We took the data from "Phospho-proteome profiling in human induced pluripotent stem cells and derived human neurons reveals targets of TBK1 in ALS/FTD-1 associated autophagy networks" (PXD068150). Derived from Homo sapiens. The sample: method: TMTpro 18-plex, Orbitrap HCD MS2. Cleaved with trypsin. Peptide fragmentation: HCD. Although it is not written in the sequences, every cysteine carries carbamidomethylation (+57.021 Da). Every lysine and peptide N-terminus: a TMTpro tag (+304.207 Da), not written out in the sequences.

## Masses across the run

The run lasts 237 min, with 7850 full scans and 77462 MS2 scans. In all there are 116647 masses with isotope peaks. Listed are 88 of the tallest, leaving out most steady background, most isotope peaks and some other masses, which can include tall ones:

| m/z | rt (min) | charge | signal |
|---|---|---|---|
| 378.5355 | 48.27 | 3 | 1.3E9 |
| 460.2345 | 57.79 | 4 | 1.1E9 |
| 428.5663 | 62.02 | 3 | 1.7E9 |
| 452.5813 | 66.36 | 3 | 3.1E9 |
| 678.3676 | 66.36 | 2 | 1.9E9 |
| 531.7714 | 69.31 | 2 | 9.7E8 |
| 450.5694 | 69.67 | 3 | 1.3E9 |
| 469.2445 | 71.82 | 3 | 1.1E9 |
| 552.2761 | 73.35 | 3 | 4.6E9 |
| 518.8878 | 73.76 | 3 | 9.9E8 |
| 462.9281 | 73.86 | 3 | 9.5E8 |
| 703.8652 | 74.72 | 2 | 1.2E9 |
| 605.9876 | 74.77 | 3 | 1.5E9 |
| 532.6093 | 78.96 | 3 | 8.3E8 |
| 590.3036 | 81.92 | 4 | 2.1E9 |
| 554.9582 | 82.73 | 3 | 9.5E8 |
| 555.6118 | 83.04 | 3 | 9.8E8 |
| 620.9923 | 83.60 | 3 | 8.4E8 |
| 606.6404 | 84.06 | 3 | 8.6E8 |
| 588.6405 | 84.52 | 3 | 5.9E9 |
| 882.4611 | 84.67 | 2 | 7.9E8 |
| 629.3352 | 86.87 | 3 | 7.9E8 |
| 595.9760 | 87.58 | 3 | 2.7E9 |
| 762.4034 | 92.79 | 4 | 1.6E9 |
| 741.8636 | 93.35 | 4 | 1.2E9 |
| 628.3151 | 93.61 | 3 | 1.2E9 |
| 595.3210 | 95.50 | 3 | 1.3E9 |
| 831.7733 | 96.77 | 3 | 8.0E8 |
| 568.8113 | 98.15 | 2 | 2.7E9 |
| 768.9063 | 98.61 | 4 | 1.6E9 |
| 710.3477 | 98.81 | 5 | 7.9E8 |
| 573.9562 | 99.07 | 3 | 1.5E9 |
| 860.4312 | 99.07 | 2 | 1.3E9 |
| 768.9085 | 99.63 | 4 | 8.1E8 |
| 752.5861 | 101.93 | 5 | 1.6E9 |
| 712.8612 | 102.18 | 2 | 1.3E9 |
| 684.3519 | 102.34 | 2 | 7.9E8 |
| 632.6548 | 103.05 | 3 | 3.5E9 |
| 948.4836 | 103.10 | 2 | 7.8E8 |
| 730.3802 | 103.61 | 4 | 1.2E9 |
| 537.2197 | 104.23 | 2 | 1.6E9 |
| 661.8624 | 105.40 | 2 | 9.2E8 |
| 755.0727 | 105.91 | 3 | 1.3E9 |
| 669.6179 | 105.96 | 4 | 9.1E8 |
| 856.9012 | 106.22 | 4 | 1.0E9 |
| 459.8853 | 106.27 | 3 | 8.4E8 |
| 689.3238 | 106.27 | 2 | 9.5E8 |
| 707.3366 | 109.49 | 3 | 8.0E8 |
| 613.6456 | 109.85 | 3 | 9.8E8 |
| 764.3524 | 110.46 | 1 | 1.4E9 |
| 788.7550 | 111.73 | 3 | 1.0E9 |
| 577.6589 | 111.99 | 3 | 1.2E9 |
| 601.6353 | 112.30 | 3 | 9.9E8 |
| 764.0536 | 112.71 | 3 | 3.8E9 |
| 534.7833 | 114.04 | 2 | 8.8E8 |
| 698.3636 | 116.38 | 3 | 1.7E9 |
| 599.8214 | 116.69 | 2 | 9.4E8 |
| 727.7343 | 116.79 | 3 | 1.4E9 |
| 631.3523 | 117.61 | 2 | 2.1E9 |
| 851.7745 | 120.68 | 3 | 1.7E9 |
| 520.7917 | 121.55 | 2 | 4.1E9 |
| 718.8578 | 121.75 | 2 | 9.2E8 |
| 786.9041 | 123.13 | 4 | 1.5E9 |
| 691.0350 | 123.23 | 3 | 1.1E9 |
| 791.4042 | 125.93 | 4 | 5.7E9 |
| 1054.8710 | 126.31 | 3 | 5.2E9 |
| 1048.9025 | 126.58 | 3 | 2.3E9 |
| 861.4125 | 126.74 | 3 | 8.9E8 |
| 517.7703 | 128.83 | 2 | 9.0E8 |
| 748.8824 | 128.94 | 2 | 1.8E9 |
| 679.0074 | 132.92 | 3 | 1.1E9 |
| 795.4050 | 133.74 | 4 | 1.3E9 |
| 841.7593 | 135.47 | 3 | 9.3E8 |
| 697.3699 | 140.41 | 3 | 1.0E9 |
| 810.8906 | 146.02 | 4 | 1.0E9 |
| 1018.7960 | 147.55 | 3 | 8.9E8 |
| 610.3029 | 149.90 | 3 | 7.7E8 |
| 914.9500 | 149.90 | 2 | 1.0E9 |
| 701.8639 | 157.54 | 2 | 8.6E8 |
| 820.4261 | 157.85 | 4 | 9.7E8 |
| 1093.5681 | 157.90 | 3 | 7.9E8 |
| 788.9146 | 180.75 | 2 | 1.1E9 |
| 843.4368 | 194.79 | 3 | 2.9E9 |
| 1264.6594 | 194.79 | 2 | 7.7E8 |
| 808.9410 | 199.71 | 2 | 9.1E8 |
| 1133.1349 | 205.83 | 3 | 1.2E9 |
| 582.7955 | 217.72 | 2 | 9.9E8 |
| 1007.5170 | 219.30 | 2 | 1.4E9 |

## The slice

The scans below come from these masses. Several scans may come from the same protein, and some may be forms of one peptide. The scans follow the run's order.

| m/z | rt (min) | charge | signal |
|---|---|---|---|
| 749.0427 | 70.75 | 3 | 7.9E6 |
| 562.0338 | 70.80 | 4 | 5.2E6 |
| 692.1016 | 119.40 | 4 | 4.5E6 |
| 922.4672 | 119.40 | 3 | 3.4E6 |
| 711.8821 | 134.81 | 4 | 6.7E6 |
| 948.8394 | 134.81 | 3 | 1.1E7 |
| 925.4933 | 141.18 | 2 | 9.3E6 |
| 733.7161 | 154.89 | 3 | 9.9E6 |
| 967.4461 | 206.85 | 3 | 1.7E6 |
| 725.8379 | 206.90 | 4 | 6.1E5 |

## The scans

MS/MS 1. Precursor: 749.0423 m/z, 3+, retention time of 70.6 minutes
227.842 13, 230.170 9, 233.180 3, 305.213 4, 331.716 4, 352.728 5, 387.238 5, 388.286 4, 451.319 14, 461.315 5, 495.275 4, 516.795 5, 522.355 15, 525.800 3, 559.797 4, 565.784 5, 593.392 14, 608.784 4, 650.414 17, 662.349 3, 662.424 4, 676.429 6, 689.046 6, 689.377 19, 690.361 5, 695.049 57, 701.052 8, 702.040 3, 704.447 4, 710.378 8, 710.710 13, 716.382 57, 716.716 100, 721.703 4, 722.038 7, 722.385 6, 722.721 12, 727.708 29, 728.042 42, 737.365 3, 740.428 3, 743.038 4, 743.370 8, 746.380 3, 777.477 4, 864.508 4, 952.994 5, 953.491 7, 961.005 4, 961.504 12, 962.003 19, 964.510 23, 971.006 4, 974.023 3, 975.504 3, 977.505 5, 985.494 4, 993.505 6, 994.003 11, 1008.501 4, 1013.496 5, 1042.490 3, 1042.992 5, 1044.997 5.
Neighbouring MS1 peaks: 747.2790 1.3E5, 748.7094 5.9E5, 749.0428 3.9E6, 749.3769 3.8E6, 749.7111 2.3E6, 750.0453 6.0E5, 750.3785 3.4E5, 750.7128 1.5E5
Interpreted peaks:
prec-H3PO4+++ 13C	716.716
prec-H3PO4+++	716.382
prec-CH4SO+++ 13C	728.042
prec-CH4SO+++	727.708
y2	522.355
y3	593.392
y1	451.319
prec-NH3+++	743.370
y4-CH4SO	676.429
b1	461.315
b3++	352.728
b4-H3PO4++	387.238
whole tag	305.213
prec-H2O+++	743.038
b7-H3PO4++	559.797
b3	704.447
b7++	608.784
b6-H3PO4++	495.275
y6-CH4SO	864.508
y5-CH4SO	777.477
y4	740.428
Call: RSRS(ph)ESETSTM(ox)AAK
Confidence: very likely
Runners-up: RSRSES(ph)ETSTM(ox)AAK [long shot]
The site of the modification is ambiguous.

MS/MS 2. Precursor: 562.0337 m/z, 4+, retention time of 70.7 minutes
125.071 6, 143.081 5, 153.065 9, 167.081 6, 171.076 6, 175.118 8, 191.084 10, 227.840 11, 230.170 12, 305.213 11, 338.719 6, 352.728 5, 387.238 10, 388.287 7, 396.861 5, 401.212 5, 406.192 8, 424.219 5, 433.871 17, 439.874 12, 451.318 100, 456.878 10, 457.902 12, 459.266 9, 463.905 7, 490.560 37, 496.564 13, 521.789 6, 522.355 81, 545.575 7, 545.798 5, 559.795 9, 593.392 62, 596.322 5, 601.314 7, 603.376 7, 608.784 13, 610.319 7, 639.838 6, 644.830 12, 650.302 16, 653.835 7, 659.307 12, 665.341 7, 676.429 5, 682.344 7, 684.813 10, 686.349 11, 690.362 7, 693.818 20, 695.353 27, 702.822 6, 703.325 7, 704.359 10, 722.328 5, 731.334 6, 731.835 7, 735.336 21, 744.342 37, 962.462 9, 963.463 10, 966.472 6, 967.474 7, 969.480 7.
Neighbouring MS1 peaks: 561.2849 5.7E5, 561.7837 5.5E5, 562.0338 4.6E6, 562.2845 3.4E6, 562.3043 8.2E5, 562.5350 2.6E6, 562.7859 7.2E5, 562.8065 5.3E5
Same neutral mass as scan 1, in a different charge state and at about the same time. The peaks in common include that scan's b3++, b7++, y1, y2 and y3.
Interpreted peaks:
y1	451.318
y2	522.355
y3	593.392
b10-H2O++	744.342
b9-H2O++	693.818
b8-H2O++	650.302
b7++	608.784
b8+++	439.874
b8++	659.307
whole tag	305.213
b10-H3PO4++	704.359
b4-H3PO4++	387.238
b7-H3PO4++	559.795
b7+++	406.192
b9++ 13C	703.325
b9-H3PO4++	653.835
b8-H3PO4++	610.319
b9++	702.822
y4-CH4SO	676.429
b3++	352.728
internal AA	143.081
Call: RSRS(ph)ESETSTM(ox)AAK
Confidence: likely
Runners-up: RSRSES(ph)ETSTM(ox)AAK [long shot]; RS(ph)RSESETSTM(ox)AAK [long shot]
The site of the modification is ambiguous.

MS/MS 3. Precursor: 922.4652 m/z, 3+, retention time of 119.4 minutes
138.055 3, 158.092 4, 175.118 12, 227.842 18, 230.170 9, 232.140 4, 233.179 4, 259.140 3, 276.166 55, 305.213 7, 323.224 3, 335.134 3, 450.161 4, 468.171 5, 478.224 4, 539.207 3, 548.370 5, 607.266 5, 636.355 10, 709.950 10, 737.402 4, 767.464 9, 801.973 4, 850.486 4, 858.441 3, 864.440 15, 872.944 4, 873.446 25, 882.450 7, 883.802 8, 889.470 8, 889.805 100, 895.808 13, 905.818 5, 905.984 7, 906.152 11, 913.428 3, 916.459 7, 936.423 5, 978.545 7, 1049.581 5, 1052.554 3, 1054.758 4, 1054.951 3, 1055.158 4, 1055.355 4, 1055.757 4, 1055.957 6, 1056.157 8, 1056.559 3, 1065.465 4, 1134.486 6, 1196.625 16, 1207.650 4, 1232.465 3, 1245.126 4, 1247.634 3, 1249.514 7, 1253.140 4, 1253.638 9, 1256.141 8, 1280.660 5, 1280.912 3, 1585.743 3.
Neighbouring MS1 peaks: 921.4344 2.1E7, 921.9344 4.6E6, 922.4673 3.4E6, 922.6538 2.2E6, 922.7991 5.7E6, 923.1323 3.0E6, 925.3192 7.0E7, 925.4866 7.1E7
Interpreted peaks:
prec-H3PO4+++	889.805
y2	276.166
b16-H3PO4++	1196.625
y1	175.118
b7++	709.950
b8++	767.464
prec-H2O+++	916.459
whole tag	305.213
y11-H3PO4	1249.514
y10-H3PO4	1134.486
y5	607.266
y8	936.423
y4	478.224
b9-H3PO4++	801.973
y9	1065.465
y1-NH3	158.092
y10	1232.465
y2-NH3	259.140
Call: KLRPISDDS(ph)ESIEESDTR
Confidence: very likely

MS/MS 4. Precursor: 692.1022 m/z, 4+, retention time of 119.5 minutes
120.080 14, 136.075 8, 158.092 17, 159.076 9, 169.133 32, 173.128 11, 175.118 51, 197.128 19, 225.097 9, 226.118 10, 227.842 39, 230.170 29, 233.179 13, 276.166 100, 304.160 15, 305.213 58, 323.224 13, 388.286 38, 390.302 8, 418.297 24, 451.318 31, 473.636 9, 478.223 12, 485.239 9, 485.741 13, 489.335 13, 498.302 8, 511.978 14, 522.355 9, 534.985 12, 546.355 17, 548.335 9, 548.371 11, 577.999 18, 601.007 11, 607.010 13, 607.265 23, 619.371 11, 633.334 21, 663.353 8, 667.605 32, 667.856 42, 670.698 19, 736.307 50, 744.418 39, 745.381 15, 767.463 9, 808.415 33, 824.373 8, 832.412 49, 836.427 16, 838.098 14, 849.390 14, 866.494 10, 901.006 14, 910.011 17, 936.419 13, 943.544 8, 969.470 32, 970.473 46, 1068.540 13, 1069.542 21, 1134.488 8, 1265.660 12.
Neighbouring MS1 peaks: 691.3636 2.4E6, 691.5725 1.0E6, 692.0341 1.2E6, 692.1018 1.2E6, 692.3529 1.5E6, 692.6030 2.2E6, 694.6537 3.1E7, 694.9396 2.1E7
Same neutral mass as scan 3, at another charge and at about the same time. Recurring here: scan 3's b8++, y1, y2, y4, y5 and y8.
Interpreted peaks:
y2	276.166
whole tag	305.213
y1	175.118
y6	736.307
prec-H3PO4++++ 13C	667.856
prec-H3PO4++++	667.605
y5	607.265
y1-NH3	158.092
b11-H3PO4++	910.011
b8+++	511.978
y7	849.390
y8	936.419
y4	478.223
b10-H3PO4++	866.494
b7+++	473.636
b8++	767.463
y10-H3PO4	1134.488
Call: KLRPISDDS(ph)ESIEESDTR
Confidence: very likely
Further peaks fit a co-eluting peptide: IAGM(ox)DPVVHSALQEER/3 at m/z 691.36, with y2 304.160, b2 489.335, b3 546.355, y6 745.381, b5 808.415, y7 832.412, y8 969.470, y9 1068.540

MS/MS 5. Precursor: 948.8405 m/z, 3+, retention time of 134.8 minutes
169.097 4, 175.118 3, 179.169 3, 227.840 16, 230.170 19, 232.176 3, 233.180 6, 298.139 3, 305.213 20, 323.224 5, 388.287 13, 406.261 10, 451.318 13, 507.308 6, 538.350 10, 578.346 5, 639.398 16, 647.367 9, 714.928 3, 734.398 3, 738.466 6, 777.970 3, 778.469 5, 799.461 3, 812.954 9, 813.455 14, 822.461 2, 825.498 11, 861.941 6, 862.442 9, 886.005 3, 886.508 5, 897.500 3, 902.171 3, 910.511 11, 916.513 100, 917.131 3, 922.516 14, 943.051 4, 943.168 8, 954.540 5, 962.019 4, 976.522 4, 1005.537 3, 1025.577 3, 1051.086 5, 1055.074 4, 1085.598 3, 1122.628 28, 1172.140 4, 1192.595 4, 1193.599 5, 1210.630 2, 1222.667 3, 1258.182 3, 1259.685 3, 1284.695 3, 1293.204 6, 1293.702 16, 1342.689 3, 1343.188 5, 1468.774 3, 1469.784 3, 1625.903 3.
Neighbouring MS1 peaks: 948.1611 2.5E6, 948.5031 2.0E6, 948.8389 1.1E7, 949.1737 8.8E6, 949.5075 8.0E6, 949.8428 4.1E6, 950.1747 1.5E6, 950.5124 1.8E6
Interpreted peaks:
y8	1122.628
whole tag	305.213
y3	639.398
b10-H3PO4++ 13C	813.455
y1	451.318
y5	825.498
y2	538.350
b1	406.261
b10-H3PO4++	812.954
b10++ 13C	862.442
b4-H3PO4	647.367
prec-NH3+++	943.168
b2	507.308
y4	738.466
b10++	861.941
b3	578.346
b9-H3PO4 13C	1193.599
y11++ 13C	886.508
y6	954.540
y9++ 13C	778.469
b9-H3PO4	1192.595
b7-H3PO4	976.522
y11++	886.005
y9++	777.970
b5-H3PO4	734.398
y7	1025.577
internal PAE	298.139
Call: TTAS(ph)SELSEKPAESVTSK
Confidence: likely
Runners-up: TTASS(ph)ELSEKPAESVTSK [long shot]
The site of the modification is ambiguous.

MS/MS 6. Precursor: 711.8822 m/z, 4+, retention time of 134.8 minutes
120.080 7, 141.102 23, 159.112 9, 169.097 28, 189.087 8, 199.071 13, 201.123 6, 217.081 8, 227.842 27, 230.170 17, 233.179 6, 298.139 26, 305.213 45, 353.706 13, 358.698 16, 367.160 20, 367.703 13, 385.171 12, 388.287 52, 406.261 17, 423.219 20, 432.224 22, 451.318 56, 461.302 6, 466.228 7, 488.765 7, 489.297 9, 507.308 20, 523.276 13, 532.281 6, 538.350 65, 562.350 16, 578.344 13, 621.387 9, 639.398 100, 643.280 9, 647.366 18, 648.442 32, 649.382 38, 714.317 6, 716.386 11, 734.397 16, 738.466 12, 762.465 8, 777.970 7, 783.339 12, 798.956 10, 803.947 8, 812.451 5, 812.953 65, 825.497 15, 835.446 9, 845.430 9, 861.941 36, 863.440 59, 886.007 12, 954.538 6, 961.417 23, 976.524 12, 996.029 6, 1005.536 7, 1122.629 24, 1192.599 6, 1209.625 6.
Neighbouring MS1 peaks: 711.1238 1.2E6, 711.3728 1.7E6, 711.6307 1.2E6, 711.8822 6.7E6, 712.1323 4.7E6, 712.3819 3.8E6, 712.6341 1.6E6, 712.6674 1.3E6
Interpreted peaks:
y3	639.398
y2	538.350
b10-H3PO4++	812.953
b6-H3PO4	863.440
y1	451.318
whole tag	305.213
internal SEK	649.382
b10++	861.941
internal PA	169.097
internal PAE	298.139
y8	1122.629
b6	961.417
internal PA-CO	141.102
b2	507.308
b4-H3PO4	647.366
b1	406.261
b5-H3PO4	734.397
internal EK	562.350
y5	825.497
b3	578.344
internal SE-H2O	199.071
internal PAES	385.171
y4	738.466
y11++	886.007
b7-H3PO4	976.524
b2-H2O	489.297
y3-H2O	621.387
internal LSEK	762.465
internal SE	217.081
internal TS	189.087
y9++	777.970
y6	954.538
b9-H3PO4	1192.599
internal LS	201.123
Call: TTAS(ph)SELSEKPAESVTSK
Confidence: likely
Runners-up: TTASS(ph)ELSEKPAESVTSK [long shot]
The site of the modification is ambiguous.

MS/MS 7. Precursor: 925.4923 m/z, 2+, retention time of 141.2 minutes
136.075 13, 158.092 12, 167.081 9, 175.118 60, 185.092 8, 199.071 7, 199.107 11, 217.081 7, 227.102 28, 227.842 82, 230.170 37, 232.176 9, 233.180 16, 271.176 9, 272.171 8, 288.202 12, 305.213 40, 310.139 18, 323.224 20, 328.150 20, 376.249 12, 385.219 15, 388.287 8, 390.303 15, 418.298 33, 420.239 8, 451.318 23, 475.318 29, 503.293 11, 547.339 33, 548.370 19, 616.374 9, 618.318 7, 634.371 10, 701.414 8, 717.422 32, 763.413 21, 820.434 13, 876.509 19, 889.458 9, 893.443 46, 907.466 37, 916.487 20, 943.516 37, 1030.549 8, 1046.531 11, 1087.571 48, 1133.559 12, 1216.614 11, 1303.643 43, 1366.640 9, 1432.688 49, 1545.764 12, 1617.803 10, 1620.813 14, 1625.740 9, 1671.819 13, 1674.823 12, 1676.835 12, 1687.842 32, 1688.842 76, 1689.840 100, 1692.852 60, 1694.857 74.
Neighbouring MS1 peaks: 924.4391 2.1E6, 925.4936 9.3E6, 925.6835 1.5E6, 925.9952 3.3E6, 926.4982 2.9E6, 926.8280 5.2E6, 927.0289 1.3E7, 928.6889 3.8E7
Interpreted peaks:
y1	175.118
y13	1432.688
y10	1087.571
y12	1303.643
whole tag	305.213
b6	907.466
y8	943.516
b2	547.339
b1	418.298
y6	717.422
b4	763.413
internal PET	328.150
prec-H2O++	916.487
internal PET-H2O	310.139
a1	390.303
y3-NH3	385.219
b5	820.434
b8	1133.559
y1-NH3	158.092
y2	288.202
b12-NH3	1545.764
y4	503.293
y11	1216.614
b3	634.371
y2-NH3	271.176
y5	616.374
b6-H2O	889.458
y9	1030.549
Call: LESEGSPETLTNLR
Confidence: near certain

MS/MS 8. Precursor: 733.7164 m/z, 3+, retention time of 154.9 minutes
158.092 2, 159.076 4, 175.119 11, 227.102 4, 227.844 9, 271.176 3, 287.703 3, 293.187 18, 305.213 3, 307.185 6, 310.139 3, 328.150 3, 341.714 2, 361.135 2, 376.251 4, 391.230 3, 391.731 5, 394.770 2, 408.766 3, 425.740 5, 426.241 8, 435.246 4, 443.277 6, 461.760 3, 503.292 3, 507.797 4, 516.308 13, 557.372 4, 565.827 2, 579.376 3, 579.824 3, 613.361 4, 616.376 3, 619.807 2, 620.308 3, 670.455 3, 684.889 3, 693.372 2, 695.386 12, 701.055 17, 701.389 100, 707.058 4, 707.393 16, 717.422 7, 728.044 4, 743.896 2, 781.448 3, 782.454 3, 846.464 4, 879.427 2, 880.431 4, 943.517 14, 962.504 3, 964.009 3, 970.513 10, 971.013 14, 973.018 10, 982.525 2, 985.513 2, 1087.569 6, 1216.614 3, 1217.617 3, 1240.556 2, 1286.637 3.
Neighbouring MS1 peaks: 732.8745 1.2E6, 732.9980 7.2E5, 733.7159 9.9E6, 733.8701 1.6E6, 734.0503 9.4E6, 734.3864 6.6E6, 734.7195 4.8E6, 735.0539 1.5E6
Against scan 7, this peptide measures about 349.16 Da heavier. Shared peaks include scan 7's y1, y4, y5, y6, y8, y10 and y11.
Interpreted peaks:
prec-H3PO4+++	701.055
y8	943.517
y1	175.119
y6	717.422
b5-H3PO4++	443.277
y10	1087.569
prec-NH3+++	728.044
b6-H3PO4++	507.797
b2-NH3	557.372
y7	846.464
b4++	408.766
b8-H2O++ 13C	620.308
b8-H3PO4++	579.824
y4	503.292
b2++	287.703
y11 13C	1217.617
y11	1216.614
internal PET-H2O	310.139
internal PET	328.150
y5	616.376
y2-NH3	271.176
b3-NH3	670.455
whole tag	305.213
b8-H2O++	619.807
y1-NH3	158.092
Call: LRLES(ph)EGSPETLTNLR
Confidence: near certain

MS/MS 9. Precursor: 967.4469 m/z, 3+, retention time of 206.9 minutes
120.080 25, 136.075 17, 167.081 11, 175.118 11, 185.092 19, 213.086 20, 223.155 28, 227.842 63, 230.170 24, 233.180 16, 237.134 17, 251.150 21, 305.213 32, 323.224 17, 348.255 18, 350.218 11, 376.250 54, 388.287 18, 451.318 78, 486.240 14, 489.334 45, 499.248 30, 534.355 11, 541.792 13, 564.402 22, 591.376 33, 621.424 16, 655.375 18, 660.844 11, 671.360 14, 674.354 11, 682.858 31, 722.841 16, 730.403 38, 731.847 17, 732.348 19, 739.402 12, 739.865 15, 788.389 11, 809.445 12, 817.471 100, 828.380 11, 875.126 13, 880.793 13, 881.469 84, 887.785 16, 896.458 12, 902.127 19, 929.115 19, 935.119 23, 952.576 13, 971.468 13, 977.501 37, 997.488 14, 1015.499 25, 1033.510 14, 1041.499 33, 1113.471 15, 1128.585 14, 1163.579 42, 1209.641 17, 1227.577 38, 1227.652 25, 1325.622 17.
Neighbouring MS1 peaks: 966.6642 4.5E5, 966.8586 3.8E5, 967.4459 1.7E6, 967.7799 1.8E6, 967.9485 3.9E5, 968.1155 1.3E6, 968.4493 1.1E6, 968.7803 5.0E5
Interpreted peaks:
y5-CH4SO	817.471
y5	881.469
y1	451.318
b1	376.250
b2	489.334
y7-CH4SO	1163.579
b5-H3PO4	730.403
y7	1227.577
y6-CH4SO	977.501
y6	1041.499
y3-CH4SO	591.376
whole tag	305.213
b11-H3PO4++ 13C	732.348
a1	348.255
y3	655.375
b11-H3PO4++	731.847
b10-H3PO4	1325.622
b8-H3PO4	1113.471
internal IVH	350.218
b5	828.380
b12-H3PO4++	788.389
y2-CH4SO	534.355
Call: AIGS(ph)DTS(ph)DIVHIWCPEGM(ox)K
Confidence: likely
Runners-up: AIGS(ph)DT(ph)SDIVHIWCPEGM(ox)K [long shot]
The site of the modification is ambiguous.

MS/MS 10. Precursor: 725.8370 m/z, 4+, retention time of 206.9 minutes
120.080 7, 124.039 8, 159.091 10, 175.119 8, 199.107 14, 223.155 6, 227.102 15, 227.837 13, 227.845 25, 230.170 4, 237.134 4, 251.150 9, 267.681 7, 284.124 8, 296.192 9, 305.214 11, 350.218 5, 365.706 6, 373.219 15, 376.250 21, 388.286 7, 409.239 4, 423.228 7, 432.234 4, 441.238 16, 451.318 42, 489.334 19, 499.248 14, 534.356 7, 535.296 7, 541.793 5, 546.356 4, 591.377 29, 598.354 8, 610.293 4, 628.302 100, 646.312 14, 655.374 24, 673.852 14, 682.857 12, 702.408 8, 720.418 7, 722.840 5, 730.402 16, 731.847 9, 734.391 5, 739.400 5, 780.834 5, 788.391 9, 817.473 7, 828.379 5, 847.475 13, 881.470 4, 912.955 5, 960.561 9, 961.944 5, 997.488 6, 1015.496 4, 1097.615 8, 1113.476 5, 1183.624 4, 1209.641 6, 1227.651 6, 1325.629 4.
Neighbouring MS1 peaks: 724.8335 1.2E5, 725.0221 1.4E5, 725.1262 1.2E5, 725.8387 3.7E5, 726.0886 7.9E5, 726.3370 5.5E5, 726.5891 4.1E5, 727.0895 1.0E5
Interpreted peaks:
y1	451.318
y3-CH4SO	591.377
y3	655.374
b1	376.250
b2	489.334
y5++	441.238
b5-H3PO4	730.402
whole tag	305.214
imm(W)	159.091
b11-H3PO4++	731.847
b12-H3PO4++	788.391
internal PEG	284.124
y2	598.354
y4-CH4SO	720.418
y5-CH4SO	817.473
y2-CH4SO	534.356
b8-H3PO4	1113.476
b11++	780.834
internal IVH	350.218
b5	828.379
y5-H2O++	432.234
y5	881.470
b10-H3PO4	1325.629
b3	546.356
y5-CH4SO++	409.239
Call: AIGS(ph)DTS(ph)DIVHIWCPEGM(ox)K
Confidence: likely
Runners-up: AIGS(ph)DT(ph)SDIVHIWCPEGM(ox)K [long shot]
The site of the modification is ambiguous.

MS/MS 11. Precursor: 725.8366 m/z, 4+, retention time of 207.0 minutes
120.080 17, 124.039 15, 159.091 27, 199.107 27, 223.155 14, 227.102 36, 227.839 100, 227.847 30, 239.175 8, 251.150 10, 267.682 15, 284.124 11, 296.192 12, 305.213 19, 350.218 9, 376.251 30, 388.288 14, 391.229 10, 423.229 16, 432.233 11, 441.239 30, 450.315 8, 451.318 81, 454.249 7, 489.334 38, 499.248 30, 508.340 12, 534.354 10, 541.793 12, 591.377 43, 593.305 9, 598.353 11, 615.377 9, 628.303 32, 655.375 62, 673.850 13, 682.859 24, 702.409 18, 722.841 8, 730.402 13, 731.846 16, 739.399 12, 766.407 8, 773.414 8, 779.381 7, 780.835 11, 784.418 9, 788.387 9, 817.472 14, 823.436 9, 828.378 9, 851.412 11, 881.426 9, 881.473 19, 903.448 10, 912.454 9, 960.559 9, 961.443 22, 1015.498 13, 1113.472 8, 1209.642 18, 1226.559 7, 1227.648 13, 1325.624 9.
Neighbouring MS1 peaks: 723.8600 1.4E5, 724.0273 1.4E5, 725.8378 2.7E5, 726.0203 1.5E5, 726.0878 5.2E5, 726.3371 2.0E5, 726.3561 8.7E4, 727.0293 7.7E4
Interpreted peaks:
y1	451.318
y3	655.375
y3-CH4SO	591.377
b2	489.334
y5++	441.239
b1	376.251
imm(W)	159.091
b14-H3PO4++	961.443
whole tag	305.213
y5	881.473
b11-H3PO4++	731.846
y5-CH4SO	817.472
b5-H3PO4	730.402
y2	598.353
b11++	780.835
internal PEG	284.124
y5-H2O++	432.233
y2-CH4SO	534.354
b4-H3PO4	615.377
b13-H3PO4++	881.426
b5	828.378
y4	784.418
b12-H3PO4++	788.387
b10-H3PO4	1325.624
internal IVH	350.218
b8-H3PO4	1113.472
y4-H2O	766.407
b9-H3PO4	1226.559
Call: AIGS(ph)DTS(ph)DIVHIWCPEGM(ox)K
Confidence: likely
Runners-up: AIGS(ph)DT(ph)SDIVHIWCPEGM(ox)K [long shot]
The site of the modification is ambiguous.

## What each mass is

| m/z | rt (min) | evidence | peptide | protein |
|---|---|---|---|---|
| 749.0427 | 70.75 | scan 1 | RSRS(ph)ESETSTM(ox)AAK (site uncertain) | ARK2N |
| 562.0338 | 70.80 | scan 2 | RSRS(ph)ESETSTM(ox)AAK (site uncertain) | ARK2N |
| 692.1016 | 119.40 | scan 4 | KLRPISDDS(ph)ESIEESDTR | CENPU |
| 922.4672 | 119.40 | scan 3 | KLRPISDDS(ph)ESIEESDTR | CENPU |
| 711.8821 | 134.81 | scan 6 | TTAS(ph)SELSEKPAESVTSK (site uncertain) | CENPU |
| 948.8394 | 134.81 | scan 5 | TTAS(ph)SELSEKPAESVTSK (site uncertain) | CENPU |
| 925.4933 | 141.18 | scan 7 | LESEGSPETLTNLR | HACD3 |
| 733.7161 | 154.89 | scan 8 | LRLES(ph)EGSPETLTNLR | HACD3 |
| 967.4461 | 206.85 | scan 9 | AIGS(ph)DTS(ph)DIVHIWCPEGM(ox)K (site uncertain) | CENPU |
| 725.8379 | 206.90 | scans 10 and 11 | AIGS(ph)DTS(ph)DIVHIWCPEGM(ox)K (site uncertain) | CENPU |

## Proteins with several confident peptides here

- Scans 3, 4, 5, 6, 9, 10 and 11: 3 peptides of Centromere protein U (CENPU, Q71F23). These scans cover residues 131-148, 167-184 and 226-244 of its 418 residues.
- Scans 7 and 8: 2 peptides of Very-long-chain (3R)-3-hydroxyacyl-CoA dehydratase 3 (HACD3, Q9P035). These scans cover residues 131-146 of its 362 residues.